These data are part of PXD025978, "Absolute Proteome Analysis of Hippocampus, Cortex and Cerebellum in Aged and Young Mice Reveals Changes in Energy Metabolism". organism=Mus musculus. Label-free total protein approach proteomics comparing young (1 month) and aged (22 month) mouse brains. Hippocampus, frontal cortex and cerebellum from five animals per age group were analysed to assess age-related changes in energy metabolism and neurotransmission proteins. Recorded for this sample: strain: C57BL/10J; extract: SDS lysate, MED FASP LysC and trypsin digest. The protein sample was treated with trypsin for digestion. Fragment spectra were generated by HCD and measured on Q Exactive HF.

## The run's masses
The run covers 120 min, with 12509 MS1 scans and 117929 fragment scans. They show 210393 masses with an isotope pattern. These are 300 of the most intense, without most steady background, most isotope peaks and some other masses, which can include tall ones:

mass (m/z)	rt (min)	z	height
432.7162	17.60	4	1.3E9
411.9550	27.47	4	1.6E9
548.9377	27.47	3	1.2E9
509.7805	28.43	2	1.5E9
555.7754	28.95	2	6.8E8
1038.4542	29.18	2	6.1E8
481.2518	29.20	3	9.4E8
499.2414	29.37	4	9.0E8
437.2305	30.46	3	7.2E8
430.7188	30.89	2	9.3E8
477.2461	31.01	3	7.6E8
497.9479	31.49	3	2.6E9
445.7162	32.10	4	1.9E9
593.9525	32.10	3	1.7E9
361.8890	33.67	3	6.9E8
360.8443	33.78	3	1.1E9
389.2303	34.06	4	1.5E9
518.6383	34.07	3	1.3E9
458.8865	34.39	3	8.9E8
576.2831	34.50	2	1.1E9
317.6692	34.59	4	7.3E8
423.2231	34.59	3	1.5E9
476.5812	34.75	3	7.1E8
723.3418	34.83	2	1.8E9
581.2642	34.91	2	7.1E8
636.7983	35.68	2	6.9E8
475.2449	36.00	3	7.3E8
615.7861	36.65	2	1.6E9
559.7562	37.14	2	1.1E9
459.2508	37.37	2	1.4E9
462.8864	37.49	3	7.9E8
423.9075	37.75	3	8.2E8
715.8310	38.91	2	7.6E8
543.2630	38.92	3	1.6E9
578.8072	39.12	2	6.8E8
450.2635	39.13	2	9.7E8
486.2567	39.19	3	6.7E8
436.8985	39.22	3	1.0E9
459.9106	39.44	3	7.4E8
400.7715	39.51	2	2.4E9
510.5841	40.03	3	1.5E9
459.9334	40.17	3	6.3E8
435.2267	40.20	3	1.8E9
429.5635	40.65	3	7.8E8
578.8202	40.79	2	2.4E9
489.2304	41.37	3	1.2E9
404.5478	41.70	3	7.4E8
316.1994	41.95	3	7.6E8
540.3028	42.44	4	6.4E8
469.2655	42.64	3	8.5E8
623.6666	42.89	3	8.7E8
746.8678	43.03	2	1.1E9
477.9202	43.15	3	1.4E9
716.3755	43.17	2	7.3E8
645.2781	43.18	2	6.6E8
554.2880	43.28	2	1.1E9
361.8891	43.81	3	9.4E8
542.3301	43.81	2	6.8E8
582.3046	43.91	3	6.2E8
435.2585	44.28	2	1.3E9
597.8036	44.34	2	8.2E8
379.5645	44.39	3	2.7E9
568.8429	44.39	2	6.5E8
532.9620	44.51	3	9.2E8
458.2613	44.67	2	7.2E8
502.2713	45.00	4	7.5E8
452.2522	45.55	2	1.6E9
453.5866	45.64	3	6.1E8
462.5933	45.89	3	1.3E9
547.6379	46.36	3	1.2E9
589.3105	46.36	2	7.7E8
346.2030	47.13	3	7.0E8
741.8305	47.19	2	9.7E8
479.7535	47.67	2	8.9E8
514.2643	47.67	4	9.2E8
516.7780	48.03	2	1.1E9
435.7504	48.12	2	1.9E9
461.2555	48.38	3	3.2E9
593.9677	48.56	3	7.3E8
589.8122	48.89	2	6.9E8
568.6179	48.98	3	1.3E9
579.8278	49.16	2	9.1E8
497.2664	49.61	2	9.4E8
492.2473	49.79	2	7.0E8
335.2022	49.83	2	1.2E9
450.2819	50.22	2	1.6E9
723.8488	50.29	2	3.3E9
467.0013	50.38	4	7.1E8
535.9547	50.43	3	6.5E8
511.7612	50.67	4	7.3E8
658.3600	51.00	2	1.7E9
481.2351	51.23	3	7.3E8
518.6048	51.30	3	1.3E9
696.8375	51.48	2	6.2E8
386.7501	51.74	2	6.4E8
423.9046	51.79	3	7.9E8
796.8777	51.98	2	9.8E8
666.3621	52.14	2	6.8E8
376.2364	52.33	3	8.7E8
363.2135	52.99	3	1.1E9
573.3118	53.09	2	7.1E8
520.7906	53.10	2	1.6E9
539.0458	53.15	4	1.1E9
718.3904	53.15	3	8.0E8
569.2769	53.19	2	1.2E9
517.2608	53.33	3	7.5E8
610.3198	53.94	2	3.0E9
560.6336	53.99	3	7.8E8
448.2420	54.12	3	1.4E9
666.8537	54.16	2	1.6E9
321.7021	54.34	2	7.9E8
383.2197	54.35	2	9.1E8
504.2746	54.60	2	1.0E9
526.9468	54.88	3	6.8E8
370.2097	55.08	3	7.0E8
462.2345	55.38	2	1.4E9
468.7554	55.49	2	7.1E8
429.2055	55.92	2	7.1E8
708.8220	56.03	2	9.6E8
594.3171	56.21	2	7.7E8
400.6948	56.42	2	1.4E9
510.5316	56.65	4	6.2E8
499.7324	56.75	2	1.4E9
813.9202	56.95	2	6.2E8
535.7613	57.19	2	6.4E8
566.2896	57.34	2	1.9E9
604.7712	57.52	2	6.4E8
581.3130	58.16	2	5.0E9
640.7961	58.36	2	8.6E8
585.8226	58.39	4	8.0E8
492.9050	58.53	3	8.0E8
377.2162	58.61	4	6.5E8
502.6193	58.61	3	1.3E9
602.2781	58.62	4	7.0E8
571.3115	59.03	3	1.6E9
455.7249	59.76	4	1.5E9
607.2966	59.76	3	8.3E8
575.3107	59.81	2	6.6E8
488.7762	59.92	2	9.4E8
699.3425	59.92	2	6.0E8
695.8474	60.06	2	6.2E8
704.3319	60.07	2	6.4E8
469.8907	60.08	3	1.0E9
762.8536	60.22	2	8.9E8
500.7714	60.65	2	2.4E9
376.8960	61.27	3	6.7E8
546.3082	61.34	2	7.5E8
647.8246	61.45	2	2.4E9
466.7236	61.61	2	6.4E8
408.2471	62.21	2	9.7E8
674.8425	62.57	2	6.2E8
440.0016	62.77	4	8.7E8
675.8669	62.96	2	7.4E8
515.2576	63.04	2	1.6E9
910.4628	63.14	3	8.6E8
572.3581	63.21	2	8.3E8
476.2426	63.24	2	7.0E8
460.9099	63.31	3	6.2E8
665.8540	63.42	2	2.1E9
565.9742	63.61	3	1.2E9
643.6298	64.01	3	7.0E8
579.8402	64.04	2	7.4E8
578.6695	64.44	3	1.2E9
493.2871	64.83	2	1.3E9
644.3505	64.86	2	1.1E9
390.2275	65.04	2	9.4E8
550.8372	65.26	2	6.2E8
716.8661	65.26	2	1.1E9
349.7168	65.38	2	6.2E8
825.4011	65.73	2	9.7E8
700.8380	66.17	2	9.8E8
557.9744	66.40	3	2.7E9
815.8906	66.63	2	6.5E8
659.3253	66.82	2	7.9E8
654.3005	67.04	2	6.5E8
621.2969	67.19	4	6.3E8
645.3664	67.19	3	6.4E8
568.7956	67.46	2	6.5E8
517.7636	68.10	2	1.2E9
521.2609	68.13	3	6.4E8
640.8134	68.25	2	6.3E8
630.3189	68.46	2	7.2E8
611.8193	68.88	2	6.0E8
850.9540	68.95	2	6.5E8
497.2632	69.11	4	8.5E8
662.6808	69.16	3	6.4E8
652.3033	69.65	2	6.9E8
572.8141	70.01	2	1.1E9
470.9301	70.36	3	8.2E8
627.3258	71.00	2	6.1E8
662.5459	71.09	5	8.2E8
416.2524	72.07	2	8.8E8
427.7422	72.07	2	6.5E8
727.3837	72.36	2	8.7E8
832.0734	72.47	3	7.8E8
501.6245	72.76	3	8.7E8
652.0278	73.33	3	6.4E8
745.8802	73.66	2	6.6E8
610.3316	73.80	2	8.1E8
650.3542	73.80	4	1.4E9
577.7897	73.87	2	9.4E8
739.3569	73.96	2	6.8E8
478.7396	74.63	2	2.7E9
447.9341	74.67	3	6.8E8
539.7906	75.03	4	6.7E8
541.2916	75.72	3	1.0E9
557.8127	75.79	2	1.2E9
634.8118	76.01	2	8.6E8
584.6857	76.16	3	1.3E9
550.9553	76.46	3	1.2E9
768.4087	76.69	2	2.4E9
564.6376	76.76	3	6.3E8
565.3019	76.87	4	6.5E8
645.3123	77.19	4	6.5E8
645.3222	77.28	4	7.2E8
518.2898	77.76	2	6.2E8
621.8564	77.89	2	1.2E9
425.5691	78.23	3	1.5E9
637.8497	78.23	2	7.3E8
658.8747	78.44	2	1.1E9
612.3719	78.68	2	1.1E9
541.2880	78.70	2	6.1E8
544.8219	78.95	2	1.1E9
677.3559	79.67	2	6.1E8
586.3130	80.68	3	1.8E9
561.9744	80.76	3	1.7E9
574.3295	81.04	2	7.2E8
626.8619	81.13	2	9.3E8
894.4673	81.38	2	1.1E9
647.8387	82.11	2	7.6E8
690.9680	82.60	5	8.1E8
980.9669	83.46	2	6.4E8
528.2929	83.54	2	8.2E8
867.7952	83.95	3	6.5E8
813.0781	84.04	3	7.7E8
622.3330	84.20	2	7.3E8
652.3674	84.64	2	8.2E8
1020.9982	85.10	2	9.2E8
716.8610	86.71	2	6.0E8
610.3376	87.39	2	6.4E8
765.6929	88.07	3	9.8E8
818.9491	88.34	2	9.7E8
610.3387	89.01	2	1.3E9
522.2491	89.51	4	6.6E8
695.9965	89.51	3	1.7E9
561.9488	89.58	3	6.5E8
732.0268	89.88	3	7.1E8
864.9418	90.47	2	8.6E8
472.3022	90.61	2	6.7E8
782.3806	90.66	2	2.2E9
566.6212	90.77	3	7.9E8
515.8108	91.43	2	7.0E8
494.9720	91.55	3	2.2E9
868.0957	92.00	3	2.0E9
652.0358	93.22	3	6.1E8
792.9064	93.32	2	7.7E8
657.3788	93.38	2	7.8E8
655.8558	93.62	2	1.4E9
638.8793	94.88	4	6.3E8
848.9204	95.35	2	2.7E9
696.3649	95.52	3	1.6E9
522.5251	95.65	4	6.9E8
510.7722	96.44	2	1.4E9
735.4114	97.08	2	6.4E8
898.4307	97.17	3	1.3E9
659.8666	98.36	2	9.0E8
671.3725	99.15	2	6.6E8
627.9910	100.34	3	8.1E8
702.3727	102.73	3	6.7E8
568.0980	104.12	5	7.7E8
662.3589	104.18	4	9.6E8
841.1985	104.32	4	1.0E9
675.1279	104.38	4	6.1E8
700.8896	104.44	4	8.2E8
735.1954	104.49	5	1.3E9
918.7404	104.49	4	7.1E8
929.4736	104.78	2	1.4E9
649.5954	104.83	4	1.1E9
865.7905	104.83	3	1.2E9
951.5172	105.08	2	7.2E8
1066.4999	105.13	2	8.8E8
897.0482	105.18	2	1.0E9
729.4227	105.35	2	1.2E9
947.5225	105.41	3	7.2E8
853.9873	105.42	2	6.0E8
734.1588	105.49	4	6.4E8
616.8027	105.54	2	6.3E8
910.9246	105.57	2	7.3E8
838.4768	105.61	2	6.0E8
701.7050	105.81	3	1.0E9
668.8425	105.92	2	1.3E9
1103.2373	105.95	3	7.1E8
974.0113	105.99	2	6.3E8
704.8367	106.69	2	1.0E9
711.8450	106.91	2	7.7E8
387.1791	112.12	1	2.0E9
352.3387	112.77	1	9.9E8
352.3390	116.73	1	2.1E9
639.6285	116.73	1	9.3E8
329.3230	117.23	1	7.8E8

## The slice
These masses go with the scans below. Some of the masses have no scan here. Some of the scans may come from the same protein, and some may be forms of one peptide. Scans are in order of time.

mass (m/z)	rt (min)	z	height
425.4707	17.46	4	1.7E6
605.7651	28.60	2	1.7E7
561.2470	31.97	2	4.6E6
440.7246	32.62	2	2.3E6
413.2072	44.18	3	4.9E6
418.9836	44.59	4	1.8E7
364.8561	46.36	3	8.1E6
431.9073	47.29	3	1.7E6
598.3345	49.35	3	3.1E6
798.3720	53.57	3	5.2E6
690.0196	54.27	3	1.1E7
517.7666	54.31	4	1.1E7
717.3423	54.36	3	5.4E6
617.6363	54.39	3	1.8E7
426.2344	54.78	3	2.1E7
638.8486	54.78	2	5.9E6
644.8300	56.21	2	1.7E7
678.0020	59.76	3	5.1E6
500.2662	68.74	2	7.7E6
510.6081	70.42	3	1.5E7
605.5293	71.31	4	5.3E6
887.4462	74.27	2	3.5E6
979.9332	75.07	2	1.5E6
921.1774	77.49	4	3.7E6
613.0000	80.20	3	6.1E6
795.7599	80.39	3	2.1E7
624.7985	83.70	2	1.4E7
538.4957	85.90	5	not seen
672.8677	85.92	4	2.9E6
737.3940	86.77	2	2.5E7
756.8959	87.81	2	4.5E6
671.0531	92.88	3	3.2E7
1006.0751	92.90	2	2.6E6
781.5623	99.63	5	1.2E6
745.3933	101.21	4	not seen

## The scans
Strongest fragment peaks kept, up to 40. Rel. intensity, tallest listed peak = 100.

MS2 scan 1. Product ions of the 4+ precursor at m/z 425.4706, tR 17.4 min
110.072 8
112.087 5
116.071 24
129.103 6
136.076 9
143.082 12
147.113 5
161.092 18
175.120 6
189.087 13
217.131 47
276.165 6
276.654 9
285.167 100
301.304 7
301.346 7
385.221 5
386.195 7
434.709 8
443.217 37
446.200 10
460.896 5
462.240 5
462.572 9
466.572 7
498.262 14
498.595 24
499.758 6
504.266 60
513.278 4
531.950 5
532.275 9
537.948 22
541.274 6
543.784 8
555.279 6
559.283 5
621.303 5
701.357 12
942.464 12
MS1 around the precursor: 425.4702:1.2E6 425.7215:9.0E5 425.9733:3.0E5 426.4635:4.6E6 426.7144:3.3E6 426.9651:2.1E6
Call: STLRDQINSDHRTR
Match confidence: 99%
Source protein: Splicing factor 3A subunit 3 (Sf3a3, Q9D554)
Assigned peaks: 175.120 = y1, 276.165 = y2, 285.167 = y4++, 386.195 = y6++, 443.217 = y7++, 499.758 = y8++, 621.303 = y10++, 466.572 = y11+++, 504.266 = y12+++, 537.948 = y13+++, 189.087 = b2, 701.357 = b6, 276.654 = y4-NH3++, 434.709 = y7-NH3++, 161.092 = a2, 385.221 = internal LRD, 513.278 = internal LRDQ, 110.072 = immonium H, 112.087 = immonium R-NH3

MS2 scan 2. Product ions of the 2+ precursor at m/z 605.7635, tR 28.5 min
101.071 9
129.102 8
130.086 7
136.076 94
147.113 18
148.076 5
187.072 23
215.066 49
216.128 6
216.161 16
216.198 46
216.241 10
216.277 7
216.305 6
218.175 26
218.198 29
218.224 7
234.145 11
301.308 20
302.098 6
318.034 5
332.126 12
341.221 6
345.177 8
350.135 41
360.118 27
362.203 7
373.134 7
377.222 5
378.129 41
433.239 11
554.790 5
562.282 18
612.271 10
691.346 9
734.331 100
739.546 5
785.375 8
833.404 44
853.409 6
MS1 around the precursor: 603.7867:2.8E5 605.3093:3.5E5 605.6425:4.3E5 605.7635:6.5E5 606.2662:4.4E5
Call: not identified

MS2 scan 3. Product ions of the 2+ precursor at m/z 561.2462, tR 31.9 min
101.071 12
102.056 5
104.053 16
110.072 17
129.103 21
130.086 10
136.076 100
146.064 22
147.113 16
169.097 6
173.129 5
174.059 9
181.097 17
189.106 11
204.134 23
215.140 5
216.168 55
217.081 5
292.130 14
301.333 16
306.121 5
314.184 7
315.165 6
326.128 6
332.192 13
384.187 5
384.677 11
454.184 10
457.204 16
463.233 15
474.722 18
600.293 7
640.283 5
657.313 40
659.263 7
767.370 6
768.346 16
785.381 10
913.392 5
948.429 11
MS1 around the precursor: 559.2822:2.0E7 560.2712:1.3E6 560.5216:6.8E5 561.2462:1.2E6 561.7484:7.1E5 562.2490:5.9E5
Call: [Acetyl]-MYQGHMQGK
Match confidence: 99%
Source protein: a variant or close relative of PEX5-related protein (Pex5l, Q8C437)
Assigned peaks: 147.113 = y1, 204.134 = y2, 332.192 = y3, 463.233 = y4, 600.293 = y5, 657.313 = y6, 785.381 = y7, 948.429 = y8, 474.722 = y8++, 174.059 = b1, 659.263 = b5, 129.103 = y1-H2O, 130.086 = y1-NH3, 314.184 = y3-H2O, 315.165 = y3-NH3, 640.283 = y6-NH3, 768.346 = y7-NH3, 384.677 = y7-NH3++, 146.064 = a1, 292.130 = internal YQ, 326.128 = internal GHM, 454.184 = internal QGHM, 101.071 = immonium Q, 104.053 = immonium M, 110.072 = immonium H, 136.076 = immonium Y

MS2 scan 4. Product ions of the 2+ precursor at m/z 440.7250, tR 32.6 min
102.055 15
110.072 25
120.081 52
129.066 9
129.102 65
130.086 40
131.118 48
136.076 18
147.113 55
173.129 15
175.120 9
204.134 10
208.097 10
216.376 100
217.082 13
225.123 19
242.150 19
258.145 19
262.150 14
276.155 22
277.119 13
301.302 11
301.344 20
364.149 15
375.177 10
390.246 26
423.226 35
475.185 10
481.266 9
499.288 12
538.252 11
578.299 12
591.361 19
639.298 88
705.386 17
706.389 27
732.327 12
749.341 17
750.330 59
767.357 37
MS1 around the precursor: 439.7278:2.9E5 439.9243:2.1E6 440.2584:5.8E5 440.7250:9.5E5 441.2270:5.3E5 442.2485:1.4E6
Call: IQTDFEK
Match confidence: 99%
Source protein: Splicing factor 3A subunit 3 (Sf3a3, Q9D554)
Assigned peaks: 147.113 = y1, 276.155 = y2, 423.226 = y3, 538.252 = y4, 639.298 = y5, 767.357 = y6, 242.150 = b2, 129.102 = y1-H2O, 130.086 = y1-NH3, 258.145 = y2-H2O, 749.341 = y6-H2O, 750.330 = y6-NH3, 375.177 = y6-H2O++, 225.123 = b2-NH3, 217.082 = internal TD, 277.119 = internal FE, 364.149 = internal TDF, 102.055 = immonium E, 120.081 = immonium F

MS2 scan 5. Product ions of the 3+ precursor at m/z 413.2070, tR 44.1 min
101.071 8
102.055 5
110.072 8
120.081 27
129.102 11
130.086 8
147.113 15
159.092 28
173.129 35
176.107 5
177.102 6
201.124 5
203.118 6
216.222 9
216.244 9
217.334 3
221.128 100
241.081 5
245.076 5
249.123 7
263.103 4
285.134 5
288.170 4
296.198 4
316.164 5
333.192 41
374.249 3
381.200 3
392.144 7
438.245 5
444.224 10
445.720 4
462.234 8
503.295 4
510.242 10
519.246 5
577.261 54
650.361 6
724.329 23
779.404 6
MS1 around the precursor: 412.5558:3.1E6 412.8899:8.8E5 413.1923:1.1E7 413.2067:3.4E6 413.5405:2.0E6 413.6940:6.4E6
Call: SLEEEFERAK
Match confidence: 99%
Source protein: PEX5-related protein (Pex5l, Q8C437)
Assigned peaks: 147.113 = y1, 374.249 = y3, 503.295 = y4, 650.361 = y5, 779.404 = y6, 519.246 = y8++, 201.124 = b2, 129.102 = y1-H2O, 130.086 = y1-NH3, 381.200 = y6-H2O++, 445.720 = y7-H2O++, 510.242 = y8-H2O++, 173.129 = a2, 102.055 = immonium E, 120.081 = immonium F

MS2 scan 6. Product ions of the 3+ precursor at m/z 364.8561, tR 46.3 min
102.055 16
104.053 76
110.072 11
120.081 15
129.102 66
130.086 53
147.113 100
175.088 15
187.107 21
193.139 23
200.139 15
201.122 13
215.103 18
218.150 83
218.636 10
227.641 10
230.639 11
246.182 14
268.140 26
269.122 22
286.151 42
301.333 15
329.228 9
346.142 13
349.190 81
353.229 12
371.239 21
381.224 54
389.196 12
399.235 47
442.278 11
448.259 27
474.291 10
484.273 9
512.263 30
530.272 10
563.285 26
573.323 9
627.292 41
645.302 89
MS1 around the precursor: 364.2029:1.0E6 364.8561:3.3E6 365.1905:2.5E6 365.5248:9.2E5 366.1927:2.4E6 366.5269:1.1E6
Call: ERLMDVMAK
Match confidence: 99%
Source protein: Splicing factor 3A subunit 3 (Sf3a3, Q9D554)
Assigned peaks: 147.113 = y1, 218.150 = y2, 349.190 = y3, 448.259 = y4, 563.285 = y5, 286.151 = b2, 399.235 = b3, 530.272 = b4, 645.302 = b5, 129.102 = y1-H2O, 130.086 = y1-NH3, 200.139 = y2-H2O, 201.122 = y2-NH3, 268.140 = b2-H2O, 269.122 = b2-NH3, 381.224 = b3-H2O, 512.263 = b4-H2O, 627.292 = b5-H2O, 102.055 = a1, 371.239 = a3, 187.107 = internal DV-CO, 215.103 = internal DV, 346.142 = internal MDV, 104.053 = immonium M

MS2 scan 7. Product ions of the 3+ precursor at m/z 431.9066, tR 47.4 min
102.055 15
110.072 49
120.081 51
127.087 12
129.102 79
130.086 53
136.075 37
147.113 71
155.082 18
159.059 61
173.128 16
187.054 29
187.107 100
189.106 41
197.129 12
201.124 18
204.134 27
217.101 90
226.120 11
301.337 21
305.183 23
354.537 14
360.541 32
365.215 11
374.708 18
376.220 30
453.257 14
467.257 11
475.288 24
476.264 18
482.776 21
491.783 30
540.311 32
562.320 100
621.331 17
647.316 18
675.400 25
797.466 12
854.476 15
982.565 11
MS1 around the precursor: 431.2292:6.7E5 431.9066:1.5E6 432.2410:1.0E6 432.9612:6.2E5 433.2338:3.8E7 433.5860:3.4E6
Call: DVPGAGPLRFHK
Match confidence: 90%
Source protein: ATP-binding cassette sub-family B member 6 (Abcb6, Q9DC29)
Assigned peaks: 147.113 = y1, 982.565 = y9, 491.783 = y9++, 540.311 = y10++, 360.541 = y10+++, 129.102 = y1-H2O, 130.086 = y1-NH3, 187.107 = a2, 226.120 = internal PGA, 110.072 = immonium H, 120.081 = immonium F

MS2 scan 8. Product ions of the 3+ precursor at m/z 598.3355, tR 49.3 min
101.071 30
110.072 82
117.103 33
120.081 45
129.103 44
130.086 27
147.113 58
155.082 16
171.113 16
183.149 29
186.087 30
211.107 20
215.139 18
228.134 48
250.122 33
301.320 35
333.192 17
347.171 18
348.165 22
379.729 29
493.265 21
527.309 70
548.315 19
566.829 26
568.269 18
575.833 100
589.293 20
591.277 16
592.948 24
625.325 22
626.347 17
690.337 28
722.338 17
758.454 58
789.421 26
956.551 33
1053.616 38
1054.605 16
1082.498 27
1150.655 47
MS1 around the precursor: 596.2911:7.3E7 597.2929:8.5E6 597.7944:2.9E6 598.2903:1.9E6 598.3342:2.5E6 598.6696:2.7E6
Call: VQGTGVTPPPTPLGTRSK
Match confidence: 90%
Source protein: Pyridoxal-dependent decarboxylase domain-containing protein 1 (Pdxdc1, Q99K01)
Assigned peaks: 147.113 = y1, 548.315 = y5, 758.454 = y7, 379.729 = y7++, 956.551 = y9, 1053.616 = y10, 527.309 = y10++, 1150.655 = y11, 575.833 = y11++, 228.134 = b2, 129.103 = y1-H2O, 130.086 = y1-NH3, 566.829 = y11-H2O++, 211.107 = b2-NH3, 625.325 = b7-H2O, 171.113 = internal LG, 186.087 = internal QG, 101.071 = immonium Q

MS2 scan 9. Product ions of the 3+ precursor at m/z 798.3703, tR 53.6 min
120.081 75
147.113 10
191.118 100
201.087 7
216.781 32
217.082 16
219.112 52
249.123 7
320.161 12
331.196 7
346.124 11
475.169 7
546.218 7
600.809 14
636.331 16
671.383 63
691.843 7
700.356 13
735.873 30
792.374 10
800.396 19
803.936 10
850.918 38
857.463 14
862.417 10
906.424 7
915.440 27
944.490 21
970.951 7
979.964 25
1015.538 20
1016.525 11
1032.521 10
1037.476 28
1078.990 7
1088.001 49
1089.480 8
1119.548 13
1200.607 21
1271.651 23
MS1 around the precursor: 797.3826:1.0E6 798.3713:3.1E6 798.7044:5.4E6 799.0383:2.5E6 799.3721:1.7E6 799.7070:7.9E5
Call: AFTDEETEAQAGQASWPRSPSK
Match confidence: 99%
Source protein: Dystrophia myotonica WD repeat-containing protein (Dmwd, Q08274)
Assigned peaks: 147.113 = y1, 331.196 = y3, 671.383 = y6, 857.463 = y7, 944.490 = y8, 1015.538 = y9, 1200.607 = y11, 600.809 = y11++, 1271.651 = y12, 636.331 = y12++, 700.356 = y13++, 735.873 = y14++, 800.396 = y15++, 850.918 = y16++, 915.440 = y17++, 979.964 = y18++, 1037.476 = y19++, 1088.001 = y20++, 219.112 = b2, 320.161 = b3, 691.843 = y13-NH3++, 970.951 = y18-H2O++, 1078.990 = y20-H2O++, 546.218 = b5-H2O, 191.118 = a2, 792.374 = p-H2O+++, 201.087 = internal EA, 217.082 = internal TD, 249.123 = internal FT, 346.124 = internal TDE, 475.169 = internal TDEE, 120.081 = immonium F

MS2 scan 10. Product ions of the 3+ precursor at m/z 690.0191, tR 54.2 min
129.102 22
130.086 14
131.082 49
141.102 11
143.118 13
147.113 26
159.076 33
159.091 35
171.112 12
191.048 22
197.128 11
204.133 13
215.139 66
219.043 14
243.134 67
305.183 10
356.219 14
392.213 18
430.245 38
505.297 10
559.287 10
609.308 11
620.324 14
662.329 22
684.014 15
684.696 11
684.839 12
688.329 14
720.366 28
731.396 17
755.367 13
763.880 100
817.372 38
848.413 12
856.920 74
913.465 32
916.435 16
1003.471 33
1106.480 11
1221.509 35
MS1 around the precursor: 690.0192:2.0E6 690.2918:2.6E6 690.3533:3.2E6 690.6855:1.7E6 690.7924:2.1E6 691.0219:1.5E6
Call: ELLWSAEHRSQPELSTGK
Match confidence: 99%
Source protein: PEX5-related protein (Pex5l, Q8C437)
Assigned peaks: 147.113 = y1, 204.133 = y2, 305.183 = y3, 392.213 = y4, 505.297 = y5, 731.396 = y7, 620.324 = y11++, 684.839 = y12++, 720.366 = y13++, 763.880 = y14++, 856.920 = y15++, 913.465 = y16++, 609.308 = y16+++, 243.134 = b2, 356.219 = b3, 129.102 = y1-H2O, 130.086 = y1-NH3, 755.367 = y14-NH3++, 848.413 = y15-NH3++, 215.139 = a2, 684.014 = p-H2O+++, 159.091 = immonium W
Apparently also in the isolation window: SADCSVEEEPWK (2+), giving 159.076 = b2, 430.245 = y3, 559.287 = y4, 688.329 = y5, 817.372 = y6, 916.435 = y7, 1003.471 = y8, 1106.480 = y9, 1221.509 = y10

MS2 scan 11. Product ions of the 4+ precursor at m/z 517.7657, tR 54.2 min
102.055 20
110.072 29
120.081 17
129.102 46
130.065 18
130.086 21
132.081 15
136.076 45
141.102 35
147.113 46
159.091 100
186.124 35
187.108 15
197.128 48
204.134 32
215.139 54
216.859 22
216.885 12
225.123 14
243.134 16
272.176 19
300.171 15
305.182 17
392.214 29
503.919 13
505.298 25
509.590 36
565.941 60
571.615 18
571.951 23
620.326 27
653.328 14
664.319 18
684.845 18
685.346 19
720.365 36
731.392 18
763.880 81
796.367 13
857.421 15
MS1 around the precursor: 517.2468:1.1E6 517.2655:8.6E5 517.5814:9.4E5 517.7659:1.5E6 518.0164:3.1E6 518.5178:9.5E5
The same neutral mass as scan 10, at another charge and at about the same time. Shared peaks include that scan's y3, y4, y5, y7, y11++, y12++, y13++ and y14++.
Call: ELLWSAEHRSQPELSTGK
Match confidence: 99%
Source protein: PEX5-related protein (Pex5l, Q8C437)
Assigned peaks: 147.113 = y1, 204.134 = y2, 305.182 = y3, 392.214 = y4, 505.298 = y5, 731.392 = y7, 620.326 = y11++, 684.845 = y12++, 720.365 = y13++, 763.880 = y14++, 509.590 = y14+++, 571.615 = y15+++, 243.134 = b2, 129.102 = y1-H2O, 130.086 = y1-NH3, 186.124 = y2-H2O, 187.108 = y2-NH3, 225.123 = b2-H2O, 102.055 = a1, 215.139 = a2, 272.176 = internal LW-CO, 300.171 = internal LW, 110.072 = immonium H, 159.091 = immonium W, 571.951 = y15+++ isotope, 685.346 = y12++ isotope

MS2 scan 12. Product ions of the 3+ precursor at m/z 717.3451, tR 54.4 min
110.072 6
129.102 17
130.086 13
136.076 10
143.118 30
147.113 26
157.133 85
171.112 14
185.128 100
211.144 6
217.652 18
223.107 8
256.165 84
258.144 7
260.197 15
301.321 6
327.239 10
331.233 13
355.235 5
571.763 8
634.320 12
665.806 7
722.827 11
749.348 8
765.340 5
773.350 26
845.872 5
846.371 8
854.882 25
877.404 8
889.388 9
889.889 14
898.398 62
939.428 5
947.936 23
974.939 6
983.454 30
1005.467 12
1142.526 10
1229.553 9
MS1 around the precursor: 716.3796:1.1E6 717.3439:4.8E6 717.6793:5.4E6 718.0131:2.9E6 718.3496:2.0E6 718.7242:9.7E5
Call: ALAVSYTNTSHQQDACEALK
Match confidence: 99%
Source protein: PEX5-related protein (Pex5l, Q8C437)
Assigned peaks: 147.113 = y1, 260.197 = y2, 331.233 = y3, 634.320 = y6, 749.348 = y7, 877.404 = y8, 1005.467 = y9, 1142.526 = y10, 571.763 = y10++, 1229.553 = y11, 665.806 = y12++, 722.827 = y13++, 773.350 = y14++, 854.882 = y15++, 898.398 = y16++, 947.936 = y17++, 983.454 = y18++, 185.128 = b2, 256.165 = b3, 355.235 = b4, 845.872 = b16++, 129.102 = y1-H2O, 130.086 = y1-NH3, 846.371 = y15-NH3++, 889.388 = y16-H2O++, 889.889 = y16-NH3++, 939.428 = y17-NH3++, 974.939 = y18-NH3++, 157.133 = a2, 327.239 = a4, 143.118 = internal AV-CO, 171.112 = internal AV, 258.144 = internal AVS, 110.072 = immonium H, 136.076 = immonium Y

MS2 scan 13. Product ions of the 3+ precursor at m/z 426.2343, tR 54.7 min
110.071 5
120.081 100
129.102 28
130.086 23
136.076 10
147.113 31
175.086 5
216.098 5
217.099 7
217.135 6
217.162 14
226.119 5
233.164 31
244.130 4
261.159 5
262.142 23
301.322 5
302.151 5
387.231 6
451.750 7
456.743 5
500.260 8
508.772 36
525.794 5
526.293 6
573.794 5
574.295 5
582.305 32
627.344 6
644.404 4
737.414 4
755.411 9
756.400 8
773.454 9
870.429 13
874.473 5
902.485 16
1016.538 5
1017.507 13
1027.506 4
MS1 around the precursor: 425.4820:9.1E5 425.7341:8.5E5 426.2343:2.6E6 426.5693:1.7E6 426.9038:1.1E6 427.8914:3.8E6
Call: LFNEERLIDK
Match confidence: 99%
Source protein: Dystrophia myotonica WD repeat-containing protein (Dmwd, Q08274) (or a close relative)
Assigned peaks: 147.113 = y1, 262.142 = y2, 644.404 = y5, 773.454 = y6, 387.231 = y6++, 451.750 = y7++, 1016.538 = y8, 508.772 = y8++, 582.305 = y9++, 261.159 = b2, 902.485 = b7, 129.102 = y1-H2O, 130.086 = y1-NH3, 244.130 = y2-H2O, 500.260 = y8-NH3++, 573.794 = y9-NH3++, 233.164 = a2, 874.473 = a7, 120.081 = immonium F, 574.295 = y9-NH3++ isotope

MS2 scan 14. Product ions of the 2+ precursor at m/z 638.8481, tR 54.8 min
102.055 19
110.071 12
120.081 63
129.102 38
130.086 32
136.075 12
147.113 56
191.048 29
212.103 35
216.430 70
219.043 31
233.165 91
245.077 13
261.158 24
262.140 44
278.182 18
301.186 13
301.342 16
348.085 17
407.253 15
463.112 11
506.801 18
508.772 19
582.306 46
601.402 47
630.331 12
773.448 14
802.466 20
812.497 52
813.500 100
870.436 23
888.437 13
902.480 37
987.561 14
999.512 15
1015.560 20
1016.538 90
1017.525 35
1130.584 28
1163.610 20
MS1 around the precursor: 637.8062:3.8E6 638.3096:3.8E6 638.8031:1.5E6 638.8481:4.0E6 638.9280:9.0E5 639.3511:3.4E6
The same neutral mass as scan 13, in a different charge state and at about the same time. The peaks in common include scan 13's b2, b7, y1, y2, y6, y8, y8++ and y9++.
Call: LFNEERLIDK
Match confidence: 99%
Source protein: Dystrophia myotonica WD repeat-containing protein (Dmwd, Q08274) (or a close relative)
Assigned peaks: 147.113 = y1, 262.140 = y2, 773.448 = y6, 1016.538 = y8, 508.772 = y8++, 1163.610 = y9, 582.306 = y9++, 261.158 = b2, 902.480 = b7, 1015.560 = b8, 1130.584 = b9, 129.102 = y1-H2O, 130.086 = y1-NH3, 999.512 = y8-NH3, 233.165 = a2, 987.561 = a8, 630.331 = p-NH3++, 102.055 = immonium E, 120.081 = immonium F

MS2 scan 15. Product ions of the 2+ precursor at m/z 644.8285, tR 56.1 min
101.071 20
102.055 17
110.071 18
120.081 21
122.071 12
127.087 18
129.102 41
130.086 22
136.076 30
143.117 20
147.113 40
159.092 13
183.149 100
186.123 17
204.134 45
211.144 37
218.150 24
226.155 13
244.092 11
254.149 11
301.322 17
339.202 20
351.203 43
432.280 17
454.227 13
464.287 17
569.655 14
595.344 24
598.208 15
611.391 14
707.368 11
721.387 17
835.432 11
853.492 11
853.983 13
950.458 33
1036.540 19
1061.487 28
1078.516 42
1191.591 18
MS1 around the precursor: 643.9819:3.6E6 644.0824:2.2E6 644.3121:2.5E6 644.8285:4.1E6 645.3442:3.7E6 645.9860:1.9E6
Call: PLQDQNELFGK
Match confidence: 99%
Source protein: Splicing factor 3A subunit 3 (Sf3a3, Q9D554)
Assigned peaks: 147.113 = y1, 204.134 = y2, 351.203 = y3, 464.287 = y4, 707.368 = y6, 835.432 = y7, 950.458 = y8, 1078.516 = y9, 1191.591 = y10, 211.144 = b2, 339.202 = b3, 454.227 = b4, 129.102 = y1-H2O, 130.086 = y1-NH3, 186.123 = y2-H2O, 1061.487 = y9-NH3, 183.149 = a2, 244.092 = internal QD, 101.071 = immonium Q, 102.055 = immonium E, 120.081 = immonium F

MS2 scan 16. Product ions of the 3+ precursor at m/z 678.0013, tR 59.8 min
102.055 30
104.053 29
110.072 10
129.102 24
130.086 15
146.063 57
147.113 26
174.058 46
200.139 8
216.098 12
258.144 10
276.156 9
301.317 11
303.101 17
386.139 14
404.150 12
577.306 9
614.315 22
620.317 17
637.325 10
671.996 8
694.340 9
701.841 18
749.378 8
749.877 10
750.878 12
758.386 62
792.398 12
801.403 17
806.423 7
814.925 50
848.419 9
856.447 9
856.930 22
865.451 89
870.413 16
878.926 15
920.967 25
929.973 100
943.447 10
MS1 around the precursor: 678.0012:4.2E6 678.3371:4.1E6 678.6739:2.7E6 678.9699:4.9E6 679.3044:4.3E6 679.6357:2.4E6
Call: [Acetyl]-METILEQQRRYHEEK
Match confidence: 99%
Source protein: Splicing factor 3A subunit 3 (Sf3a3, Q9D554)
Assigned peaks: 147.113 = y1, 276.156 = y2, 637.325 = y9++, 701.841 = y10++, 758.386 = y11++, 814.925 = y12++, 865.451 = y13++, 577.306 = y13+++, 929.973 = y14++, 620.317 = y14+++, 174.058 = b1, 303.101 = b2, 404.150 = b3, 878.926 = b13++, 943.447 = b14++, 129.102 = y1-H2O, 130.086 = y1-NH3, 258.144 = y2-H2O, 749.378 = y11-H2O++, 749.877 = y11-NH3++, 806.423 = y12-NH3++, 856.447 = y13-H2O++, 920.967 = y14-H2O++, 386.139 = b3-H2O, 870.413 = b13-NH3++, 146.063 = a1, 671.996 = p-H2O+++, 102.055 = immonium E, 104.053 = immonium M, 110.072 = immonium H

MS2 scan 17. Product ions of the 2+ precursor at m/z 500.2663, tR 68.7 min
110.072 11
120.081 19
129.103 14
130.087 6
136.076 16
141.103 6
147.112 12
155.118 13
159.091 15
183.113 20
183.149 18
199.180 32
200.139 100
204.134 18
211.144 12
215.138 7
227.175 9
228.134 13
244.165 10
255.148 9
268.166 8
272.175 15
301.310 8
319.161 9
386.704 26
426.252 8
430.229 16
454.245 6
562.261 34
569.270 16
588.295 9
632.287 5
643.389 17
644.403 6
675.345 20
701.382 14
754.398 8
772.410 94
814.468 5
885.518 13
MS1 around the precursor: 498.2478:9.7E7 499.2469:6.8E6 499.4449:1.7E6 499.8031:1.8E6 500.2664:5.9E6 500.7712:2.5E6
Call: NLPLGWDGK
Match confidence: 99%
Source protein: Splicing factor 3A subunit 3 (Sf3a3, Q9D554)
Assigned peaks: 147.112 = y1, 204.134 = y2, 319.161 = y3, 562.261 = y5, 675.345 = y6, 386.704 = y7++, 228.134 = b2, 129.103 = y1-H2O, 130.087 = y1-NH3, 200.139 = a2, 183.149 = internal LP-CO, 211.144 = internal LP, 268.166 = internal PLG, 454.245 = internal PLGW, 569.270 = internal PLGWD, 159.091 = immonium W

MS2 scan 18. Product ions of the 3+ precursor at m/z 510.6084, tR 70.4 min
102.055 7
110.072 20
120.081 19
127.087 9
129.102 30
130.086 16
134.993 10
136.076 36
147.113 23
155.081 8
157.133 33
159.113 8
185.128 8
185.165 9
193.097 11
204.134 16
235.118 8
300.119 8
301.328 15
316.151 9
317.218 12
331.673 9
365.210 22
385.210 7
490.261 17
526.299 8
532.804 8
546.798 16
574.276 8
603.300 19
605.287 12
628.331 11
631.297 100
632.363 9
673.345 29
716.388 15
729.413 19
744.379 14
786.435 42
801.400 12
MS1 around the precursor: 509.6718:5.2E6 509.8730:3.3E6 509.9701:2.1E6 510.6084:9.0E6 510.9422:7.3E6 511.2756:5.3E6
Call: MAIKERPDQVSAGK
Match confidence: 35%
Also possible: EVLASKTGLFFSCK [20%]
Source protein: HN1-like protein (AY358078, Q6UY53), if the peptide is right
Assigned peaks, assuming the first: 147.113 = y1, 204.134 = y2, 801.400 = y8, 729.413 = b6, 365.210 = b6++, 628.331 = b11++, 129.102 = y1-H2O, 130.086 = y1-NH3, 102.055 = immonium E

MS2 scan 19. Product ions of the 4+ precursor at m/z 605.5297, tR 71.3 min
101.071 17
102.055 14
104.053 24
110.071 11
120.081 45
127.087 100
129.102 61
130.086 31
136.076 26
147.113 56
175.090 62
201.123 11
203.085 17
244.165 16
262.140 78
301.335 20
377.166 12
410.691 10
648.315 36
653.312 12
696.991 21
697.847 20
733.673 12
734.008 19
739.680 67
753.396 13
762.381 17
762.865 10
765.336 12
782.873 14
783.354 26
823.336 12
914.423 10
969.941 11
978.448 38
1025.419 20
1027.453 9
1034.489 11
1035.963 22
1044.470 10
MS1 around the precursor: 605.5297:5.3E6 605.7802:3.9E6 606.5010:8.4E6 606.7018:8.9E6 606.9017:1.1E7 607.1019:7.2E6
Call: AMQDRYMEVSGNLRDLYDDK
Match confidence: 99%
Source protein: Splicing factor 3A subunit 3 (Sf3a3, Q9D554)
Assigned peaks: 147.113 = y1, 262.140 = y2, 377.166 = y3, 653.312 = y5, 648.315 = y11++, 697.847 = y12++, 696.991 = y17+++, 739.680 = y18+++, 783.354 = y19+++, 203.085 = b2, 765.336 = b6, 1025.419 = b8, 129.102 = y1-H2O, 130.086 = y1-NH3, 175.090 = a2, 101.071 = immonium Q, 102.055 = immonium E, 104.053 = immonium M, 136.076 = immonium Y

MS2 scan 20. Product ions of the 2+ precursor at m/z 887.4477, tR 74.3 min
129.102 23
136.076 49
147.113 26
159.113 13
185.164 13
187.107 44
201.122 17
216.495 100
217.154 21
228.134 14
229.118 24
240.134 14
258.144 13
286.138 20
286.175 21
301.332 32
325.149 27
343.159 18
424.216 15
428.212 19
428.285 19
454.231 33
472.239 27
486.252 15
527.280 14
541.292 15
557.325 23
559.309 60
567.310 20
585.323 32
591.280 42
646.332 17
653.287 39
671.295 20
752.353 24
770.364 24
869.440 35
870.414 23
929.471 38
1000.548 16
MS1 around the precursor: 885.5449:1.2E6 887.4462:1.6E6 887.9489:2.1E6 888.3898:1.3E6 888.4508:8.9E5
Call: SVVEGISSQPGSSPSGTVV
Match confidence: 90%
Source protein: Dystrophia myotonica WD repeat-containing protein (Dmwd, Q08274)
Assigned peaks: 217.154 = y2, 559.309 = y6, 187.107 = b2, 286.175 = b3, 472.239 = b5, 585.323 = b6, 541.292 = y6-H2O, 454.231 = b5-H2O, 567.310 = b6-H2O, 869.440 = b9-H2O, 870.414 = b9-NH3, 159.113 = a2, 557.325 = a6, 240.134 = internal GIS-H2O, 258.144 = internal GIS, 286.138 = internal VEG, 343.159 = internal PSGT

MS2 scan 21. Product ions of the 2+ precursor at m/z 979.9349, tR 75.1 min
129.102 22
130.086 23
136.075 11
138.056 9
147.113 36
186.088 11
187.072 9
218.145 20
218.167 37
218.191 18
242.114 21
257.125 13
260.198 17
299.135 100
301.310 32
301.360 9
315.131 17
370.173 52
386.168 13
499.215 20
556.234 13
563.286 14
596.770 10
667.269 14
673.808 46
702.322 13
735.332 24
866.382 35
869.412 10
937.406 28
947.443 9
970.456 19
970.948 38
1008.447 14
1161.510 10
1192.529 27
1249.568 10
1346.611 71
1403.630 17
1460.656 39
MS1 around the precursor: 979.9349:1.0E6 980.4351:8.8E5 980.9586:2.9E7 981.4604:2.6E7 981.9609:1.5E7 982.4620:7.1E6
Call: [Acetyl]-AAGGAEGGPGPSAAMGDCAEIK
Match confidence: 99%
Source protein: Dystrophia myotonica WD repeat-containing protein (Dmwd, Q08274)
Assigned peaks: 147.113 = y1, 260.198 = y2, 563.286 = y5, 735.332 = y7, 866.382 = y8, 937.406 = y9, 1008.447 = y10, 1192.529 = y12, 596.770 = y12++, 1249.568 = y13, 1346.611 = y14, 673.808 = y14++, 1403.630 = y15, 702.322 = y15++, 1460.656 = y16, 242.114 = b3, 299.135 = b4, 370.173 = b5, 499.215 = b6, 556.234 = b7, 129.102 = y1-H2O, 130.086 = y1-NH3, 186.088 = internal AGG, 187.072 = internal EG, 257.125 = internal AGGA, 315.131 = internal GGAE

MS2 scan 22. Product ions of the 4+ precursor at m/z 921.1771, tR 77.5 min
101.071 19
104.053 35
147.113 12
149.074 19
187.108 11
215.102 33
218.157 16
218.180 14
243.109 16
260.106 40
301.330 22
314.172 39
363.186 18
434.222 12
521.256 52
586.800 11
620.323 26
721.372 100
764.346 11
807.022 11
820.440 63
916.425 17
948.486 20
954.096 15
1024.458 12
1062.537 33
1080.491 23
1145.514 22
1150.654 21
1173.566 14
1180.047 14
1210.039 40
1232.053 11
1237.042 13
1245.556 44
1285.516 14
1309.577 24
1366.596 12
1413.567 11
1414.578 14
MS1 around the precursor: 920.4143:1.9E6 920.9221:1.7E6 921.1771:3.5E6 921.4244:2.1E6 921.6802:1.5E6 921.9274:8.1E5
Call: MQAEWEEMARRNWISENQEAQNQVTVSASEK with an M+2 precursor
Match confidence: 99%
Source protein: PEX5-related protein (Pex5l, Q8C437)
Assigned peaks: 147.113 = y1, 363.186 = y3, 434.222 = y4, 521.256 = y5, 620.323 = y6, 721.372 = y7, 820.440 = y8, 1062.537 = y10, 260.106 = b2, 916.425 = b14++, 1024.458 = b16++, 1145.514 = b18++, 1210.039 = b19++, 807.022 = b19+++, 1245.556 = b20++, 1309.577 = b21++, 1366.596 = b22++, 954.096 = b23+++, 1173.566 = y11-NH3, 586.800 = y11-H2O++, 1237.042 = b20-NH3++, 187.108 = internal VS, 243.109 = internal NQ, 101.071 = immonium Q, 104.053 = immonium M

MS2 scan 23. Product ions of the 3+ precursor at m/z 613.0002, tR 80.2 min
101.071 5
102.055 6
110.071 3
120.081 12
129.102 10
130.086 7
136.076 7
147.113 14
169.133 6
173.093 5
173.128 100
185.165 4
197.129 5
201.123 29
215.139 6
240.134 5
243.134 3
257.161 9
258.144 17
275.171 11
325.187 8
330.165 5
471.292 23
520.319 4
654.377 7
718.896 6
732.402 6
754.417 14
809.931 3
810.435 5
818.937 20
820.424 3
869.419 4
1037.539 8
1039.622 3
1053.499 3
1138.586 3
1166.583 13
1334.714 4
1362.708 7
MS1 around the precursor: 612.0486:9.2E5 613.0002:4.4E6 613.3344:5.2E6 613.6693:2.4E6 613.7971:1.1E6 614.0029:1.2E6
Call: SLEAEGFRVTYLPVQK
Match confidence: 90%
Source protein: Cysteine desulfurase (Nfs1, Q9Z1J3)
Assigned peaks: 147.113 = y1, 275.171 = y2, 471.292 = y4, 654.377 = y11++, 718.896 = y12++, 754.417 = y13++, 818.937 = y14++, 201.123 = b2, 330.165 = b3, 129.102 = y1-H2O, 130.086 = y1-NH3, 257.161 = y2-H2O, 258.144 = y2-NH3, 809.931 = y14-H2O++, 173.128 = a2, 169.133 = internal PV-CO, 197.129 = internal PV, 215.139 = internal LE-CO, 243.134 = internal LE, 325.187 = internal PVQ, 101.071 = immonium Q, 102.055 = immonium E, 120.081 = immonium F, 136.076 = immonium Y, 810.435 = y14-H2O++ isotope

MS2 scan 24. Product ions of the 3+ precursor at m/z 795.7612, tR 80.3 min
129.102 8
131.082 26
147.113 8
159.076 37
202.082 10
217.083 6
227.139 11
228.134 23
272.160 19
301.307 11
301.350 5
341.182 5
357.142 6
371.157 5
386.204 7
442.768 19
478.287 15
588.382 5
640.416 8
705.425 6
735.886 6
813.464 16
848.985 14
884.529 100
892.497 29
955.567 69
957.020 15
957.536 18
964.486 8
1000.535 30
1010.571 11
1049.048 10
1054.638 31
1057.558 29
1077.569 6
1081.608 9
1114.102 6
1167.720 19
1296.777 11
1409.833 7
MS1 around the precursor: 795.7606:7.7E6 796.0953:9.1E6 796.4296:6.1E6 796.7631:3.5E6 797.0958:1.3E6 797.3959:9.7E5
Call: SALNSESASELELVAPAQARLTK
Match confidence: 99%
Source protein: PEX5-related protein (Pex5l, Q8C437)
Assigned peaks: 147.113 = y1, 588.382 = y5, 884.529 = y8, 442.768 = y8++, 955.567 = y9, 478.287 = y9++, 1054.638 = y10, 1167.720 = y11, 705.425 = y13++, 813.464 = y15++, 848.985 = y16++, 892.497 = y17++, 957.020 = y18++, 1000.535 = y19++, 1057.558 = y20++, 1114.102 = y21++, 159.076 = b2, 272.160 = b3, 386.204 = b4, 129.102 = y1-H2O, 1049.048 = y20-NH3++, 131.082 = a2, 202.082 = internal NS, 217.083 = internal SE, 228.134 = internal LN

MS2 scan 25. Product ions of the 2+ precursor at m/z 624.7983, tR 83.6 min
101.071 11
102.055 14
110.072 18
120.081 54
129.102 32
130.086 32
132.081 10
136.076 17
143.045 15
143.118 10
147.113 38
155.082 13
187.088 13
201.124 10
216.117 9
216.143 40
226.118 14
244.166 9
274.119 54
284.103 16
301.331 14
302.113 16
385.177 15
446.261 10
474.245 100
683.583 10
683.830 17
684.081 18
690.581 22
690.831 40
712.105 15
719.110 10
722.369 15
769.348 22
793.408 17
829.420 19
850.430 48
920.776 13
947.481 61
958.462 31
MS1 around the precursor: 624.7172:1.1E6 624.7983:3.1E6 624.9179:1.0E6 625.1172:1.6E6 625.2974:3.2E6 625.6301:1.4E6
Call: DWPGAFEEGLK
Match confidence: 99%
Source protein: PEX5-related protein (Pex5l, Q8C437)
Assigned peaks: 147.113 = y1, 446.261 = y4, 722.369 = y6, 793.408 = y7, 850.430 = y8, 947.481 = y9, 474.245 = y9++, 302.113 = b2, 129.102 = y1-H2O, 130.086 = y1-NH3, 284.103 = b2-H2O, 274.119 = a2, 155.082 = internal PG, 226.118 = internal PGA, 102.055 = immonium E, 120.081 = immonium F

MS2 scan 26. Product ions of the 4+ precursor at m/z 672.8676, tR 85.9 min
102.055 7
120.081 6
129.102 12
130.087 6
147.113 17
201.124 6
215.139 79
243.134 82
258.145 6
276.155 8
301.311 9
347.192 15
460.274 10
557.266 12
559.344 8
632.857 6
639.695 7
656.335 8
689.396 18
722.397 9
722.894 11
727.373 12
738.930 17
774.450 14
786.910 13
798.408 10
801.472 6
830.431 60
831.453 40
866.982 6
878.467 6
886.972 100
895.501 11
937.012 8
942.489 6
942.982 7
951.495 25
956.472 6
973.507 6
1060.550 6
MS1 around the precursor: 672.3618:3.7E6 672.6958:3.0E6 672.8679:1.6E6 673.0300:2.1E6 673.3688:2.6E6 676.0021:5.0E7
Call: DDVERGRLPLLLVANAGTAAVGHTDK
Match confidence: 90%
Source protein: Pyridoxal-dependent decarboxylase domain-containing protein 1 (Pdxdc1, Q99K01)
Assigned peaks: 147.113 = y1, 557.266 = y5, 656.335 = y6, 727.373 = y7, 243.134 = y7+++, 798.408 = y8, 956.472 = y10, 632.857 = b11++, 689.396 = b12++, 738.930 = b13++, 774.450 = b14++, 866.982 = b16++, 895.501 = b17++, 129.102 = y1-H2O, 130.087 = y1-NH3, 937.012 = b18-H2O++, 102.055 = immonium E

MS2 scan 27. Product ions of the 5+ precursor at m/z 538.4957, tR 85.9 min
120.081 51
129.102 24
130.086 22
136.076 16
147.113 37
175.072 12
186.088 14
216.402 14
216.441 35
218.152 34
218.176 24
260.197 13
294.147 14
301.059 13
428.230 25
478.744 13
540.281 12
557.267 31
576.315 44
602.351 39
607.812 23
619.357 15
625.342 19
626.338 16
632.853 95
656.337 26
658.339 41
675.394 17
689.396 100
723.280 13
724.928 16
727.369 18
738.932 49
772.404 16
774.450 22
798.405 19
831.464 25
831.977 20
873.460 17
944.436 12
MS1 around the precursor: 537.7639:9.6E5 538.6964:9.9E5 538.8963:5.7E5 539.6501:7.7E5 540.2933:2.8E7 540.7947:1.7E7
The same neutral mass as scan 26, in a different charge state and at about the same time. Shared peaks include that scan's b12++, b13++, b14++, y1, y5, y6, y7 and y8.
Call: DDVERGRLPLLLVANAGTAAVGHTDK
Match confidence: 90%
Source protein: Pyridoxal-dependent decarboxylase domain-containing protein 1 (Pdxdc1, Q99K01)
Assigned peaks: 147.113 = y1, 557.267 = y5, 656.337 = y6, 727.369 = y7, 798.405 = y8, 478.744 = y10++, 576.315 = b10++, 632.853 = b11++, 689.396 = b12++, 738.932 = b13++, 774.450 = b14++, 831.464 = b15++, 129.102 = y1-H2O, 130.086 = y1-NH3, 186.088 = internal AN

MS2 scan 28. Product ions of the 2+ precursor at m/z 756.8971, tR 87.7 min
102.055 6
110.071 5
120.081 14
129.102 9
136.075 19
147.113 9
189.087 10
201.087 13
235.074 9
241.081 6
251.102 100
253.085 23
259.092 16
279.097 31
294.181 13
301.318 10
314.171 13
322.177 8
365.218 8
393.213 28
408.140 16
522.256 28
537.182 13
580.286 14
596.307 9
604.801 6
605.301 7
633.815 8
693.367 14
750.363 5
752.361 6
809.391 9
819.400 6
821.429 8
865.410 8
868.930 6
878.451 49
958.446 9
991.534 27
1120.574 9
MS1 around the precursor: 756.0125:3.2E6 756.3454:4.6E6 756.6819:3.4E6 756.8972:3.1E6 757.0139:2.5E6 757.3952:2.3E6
Call: [Gln->pyro-Glu]-QPIAEIGQICSSRK
Match confidence: 99%
Source protein: Cysteine desulfurase (Nfs1, Q9Z1J3)
Assigned peaks: 147.113 = y1, 580.286 = y5, 693.367 = y6, 821.429 = y7, 878.451 = y8, 991.534 = y9, 1120.574 = y10, 596.307 = y11++, 322.177 = b3, 393.213 = b4, 522.256 = b5, 129.102 = y1-H2O, 294.181 = a3, 365.218 = a4, 314.171 = internal IAE, 102.055 = immonium E

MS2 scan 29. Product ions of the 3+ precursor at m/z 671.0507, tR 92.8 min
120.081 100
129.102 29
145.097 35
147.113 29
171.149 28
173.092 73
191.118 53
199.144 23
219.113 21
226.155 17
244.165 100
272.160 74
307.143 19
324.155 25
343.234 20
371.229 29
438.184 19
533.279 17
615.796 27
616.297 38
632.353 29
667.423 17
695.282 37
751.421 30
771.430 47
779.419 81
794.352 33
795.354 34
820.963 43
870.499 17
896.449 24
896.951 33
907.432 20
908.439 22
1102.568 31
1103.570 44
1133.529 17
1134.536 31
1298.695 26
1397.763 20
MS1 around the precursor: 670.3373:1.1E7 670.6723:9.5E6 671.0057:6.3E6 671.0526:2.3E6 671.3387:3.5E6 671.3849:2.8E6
Call: TAVVVGTVTDDVRILEVPK
Match confidence: 90%
Source protein: Large ribosomal subunit protein eL18 (Rpl18, P35980)
Assigned peaks: 147.113 = y1, 244.165 = y2, 343.234 = y3, 771.430 = y14++, 820.963 = y15++, 870.499 = y16++, 173.092 = b2, 272.160 = b3, 371.229 = b4, 129.102 = y1-H2O, 226.155 = y2-H2O, 145.097 = a2

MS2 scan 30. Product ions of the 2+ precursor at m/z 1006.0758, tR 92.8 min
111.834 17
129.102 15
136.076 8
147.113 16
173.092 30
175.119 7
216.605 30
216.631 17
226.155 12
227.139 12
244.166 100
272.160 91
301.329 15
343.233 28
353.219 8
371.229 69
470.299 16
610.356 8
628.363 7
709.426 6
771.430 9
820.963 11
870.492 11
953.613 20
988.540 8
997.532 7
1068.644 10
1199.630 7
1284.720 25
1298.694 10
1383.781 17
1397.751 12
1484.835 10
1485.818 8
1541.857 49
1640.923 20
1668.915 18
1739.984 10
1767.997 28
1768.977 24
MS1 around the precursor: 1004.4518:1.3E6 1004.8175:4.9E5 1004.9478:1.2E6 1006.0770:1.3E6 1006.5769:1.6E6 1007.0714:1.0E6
Same neutral mass as scan 29, at another charge and at about the same time. Shared peaks include that scan's b3, b4, y1, y2, y3, y14++, y15++ and y16++.
Call: TAVVVGTVTDDVRILEVPK
Match confidence: 99%
Source protein: Large ribosomal subunit protein eL18 (Rpl18, P35980)
Assigned peaks: 147.113 = y1, 244.166 = y2, 343.233 = y3, 953.613 = y8, 1068.644 = y9, 1284.720 = y11, 1383.781 = y12, 1484.835 = y13, 1541.857 = y14, 771.430 = y14++, 1640.923 = y15, 820.963 = y15++, 1739.984 = y16, 870.492 = y16++, 173.092 = b2, 272.160 = b3, 371.229 = b4, 470.299 = b5, 628.363 = b7, 1668.915 = b16, 1767.997 = b17, 129.102 = y1-H2O, 226.155 = y2-H2O, 227.139 = y2-NH3, 353.219 = b4-H2O, 610.356 = b7-H2O, 709.426 = b8-H2O

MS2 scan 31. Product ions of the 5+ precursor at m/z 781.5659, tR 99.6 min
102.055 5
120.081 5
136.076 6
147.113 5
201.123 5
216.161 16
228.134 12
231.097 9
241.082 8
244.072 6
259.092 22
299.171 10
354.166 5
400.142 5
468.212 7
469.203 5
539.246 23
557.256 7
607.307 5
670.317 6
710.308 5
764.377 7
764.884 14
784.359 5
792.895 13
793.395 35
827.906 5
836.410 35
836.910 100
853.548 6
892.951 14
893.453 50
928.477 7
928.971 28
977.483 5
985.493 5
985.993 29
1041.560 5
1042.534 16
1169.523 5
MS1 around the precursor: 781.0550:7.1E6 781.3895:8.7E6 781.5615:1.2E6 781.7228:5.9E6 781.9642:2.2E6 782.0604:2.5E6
Call: ARENPSEEAQNLVEFTDEEGYGRYLDLHDCYLK
Match confidence: 60%
Source protein: Splicing factor 3A subunit 3 (Sf3a3, Q9D554), if the peptide is right
Assigned peaks: 147.113 = y1, 784.359 = b7, 670.317 = b12++, 102.055 = immonium E, 120.081 = immonium F, 136.076 = immonium Y

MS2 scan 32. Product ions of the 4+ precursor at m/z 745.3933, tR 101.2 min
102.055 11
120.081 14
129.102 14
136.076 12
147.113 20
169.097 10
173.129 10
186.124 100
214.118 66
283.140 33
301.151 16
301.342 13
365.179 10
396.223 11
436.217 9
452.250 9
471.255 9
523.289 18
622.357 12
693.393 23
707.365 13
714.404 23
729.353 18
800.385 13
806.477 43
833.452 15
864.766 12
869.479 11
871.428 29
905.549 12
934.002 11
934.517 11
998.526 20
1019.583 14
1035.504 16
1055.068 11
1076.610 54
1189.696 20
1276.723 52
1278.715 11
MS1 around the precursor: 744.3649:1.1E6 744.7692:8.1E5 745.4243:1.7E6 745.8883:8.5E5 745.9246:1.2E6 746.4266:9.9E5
Call: no reliable match
Several fragments fit a peptide of similar m/z: NVSLGNVLAVAYAAK (2+), giving 147.113 = y1, 214.118 = b2, 301.151 = b3, 452.250 = y4, 471.255 = b5, 523.289 = y5, 622.357 = y6, 693.393 = y7, 806.477 = y8, 905.549 = y9, 1019.583 = y10, 1076.610 = y11, 1189.696 = y12, 1276.723 = y13

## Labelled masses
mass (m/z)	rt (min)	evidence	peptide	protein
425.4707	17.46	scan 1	STLRDQINSDHRTR	Sf3a3
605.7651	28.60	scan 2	not assigned	-
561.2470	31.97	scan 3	[Acetyl]-MYQGHMQGK	a variant or close relative of Pex5l
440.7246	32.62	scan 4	IQTDFEK	Sf3a3
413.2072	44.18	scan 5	SLEEEFERAK	Pex5l
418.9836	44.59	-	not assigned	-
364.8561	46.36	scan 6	ERLMDVMAK	Sf3a3
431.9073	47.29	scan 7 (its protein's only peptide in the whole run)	DVPGAGPLRFHK	Abcb6 (rests on one peptide)
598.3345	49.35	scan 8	VQGTGVTPPPTPLGTRSK	Pdxdc1
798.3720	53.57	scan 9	AFTDEETEAQAGQASWPRSPSK	Dmwd
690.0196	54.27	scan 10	ELLWSAEHRSQPELSTGK	Pex5l
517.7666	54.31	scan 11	ELLWSAEHRSQPELSTGK	Pex5l
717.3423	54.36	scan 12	ALAVSYTNTSHQQDACEALK	Pex5l
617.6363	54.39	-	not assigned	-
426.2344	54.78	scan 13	LFNEERLIDK	Dmwd (or a close relative)
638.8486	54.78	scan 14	LFNEERLIDK	Dmwd (or a close relative)
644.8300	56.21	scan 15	PLQDQNELFGK	Sf3a3
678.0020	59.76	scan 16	[Acetyl]-METILEQQRRYHEEK	Sf3a3
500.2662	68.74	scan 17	NLPLGWDGK	Sf3a3
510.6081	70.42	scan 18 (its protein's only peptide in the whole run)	MAIKERPDQVSAGK (only a guess)	HN1-like protein (Q6UY53), if the peptide is right (rests on one peptide)
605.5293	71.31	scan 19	AMQDRYMEVSGNLRDLYDDK	Sf3a3
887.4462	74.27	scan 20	SVVEGISSQPGSSPSGTVV	Dmwd
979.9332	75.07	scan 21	[Acetyl]-AAGGAEGGPGPSAAMGDCAEIK	Dmwd
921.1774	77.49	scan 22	MQAEWEEMARRNWISENQEAQNQVTVSASEK with an M+2 precursor	Pex5l
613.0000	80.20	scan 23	SLEAEGFRVTYLPVQK	Nfs1
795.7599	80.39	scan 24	SALNSESASELELVAPAQARLTK	Pex5l
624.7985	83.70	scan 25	DWPGAFEEGLK	Pex5l
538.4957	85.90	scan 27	DDVERGRLPLLLVANAGTAAVGHTDK	Pdxdc1
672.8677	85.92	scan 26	DDVERGRLPLLLVANAGTAAVGHTDK	Pdxdc1
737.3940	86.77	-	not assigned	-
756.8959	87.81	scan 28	[Gln->pyro-Glu]-QPIAEIGQICSSRK	Nfs1
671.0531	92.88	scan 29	TAVVVGTVTDDVRILEVPK	Rpl18
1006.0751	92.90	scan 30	TAVVVGTVTDDVRILEVPK	Rpl18
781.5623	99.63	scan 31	ARENPSEEAQNLVEFTDEEGYGRYLDLHDCYLK (uncertain)	Sf3a3, if the peptide is right
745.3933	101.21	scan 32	not assigned	-

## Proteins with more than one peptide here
- Scans 1, 4, 6, 15, 16, 17 and 19: 7 peptides of Splicing factor 3A subunit 3 (Sf3a3, Q9D554). These scans cover residues 1-24, 31-64, 202-219 and 382-390 of its 501 residues. Scan 31 may belong here too.
- Scans 3, 5, 10, 11, 12, 22, 24 and 25: 7 peptides of PEX5-related protein (Pex5l, Q8C437) or of its close relatives.
- Scans 8, 26 and 27: 2 peptides of Pyridoxal-dependent decarboxylase domain-containing protein 1 (Pdxdc1, Q99K01). These scans cover residues 227-252 and 681-698 of its 787 residues.
- Scans 9, 13, 14, 20 and 21: 4 peptides of Dystrophia myotonica WD repeat-containing protein (Dmwd, Q08274). These scans cover residues 2-23, 201-210 and 625-665 of its 665 residues. 1 of the peptides could also come from a close relative.
- Scans 23 and 28: 2 peptides of Cysteine desulfurase (Nfs1, Q9Z1J3). These scans cover residues 167-182 and 215-228 of its 459 residues.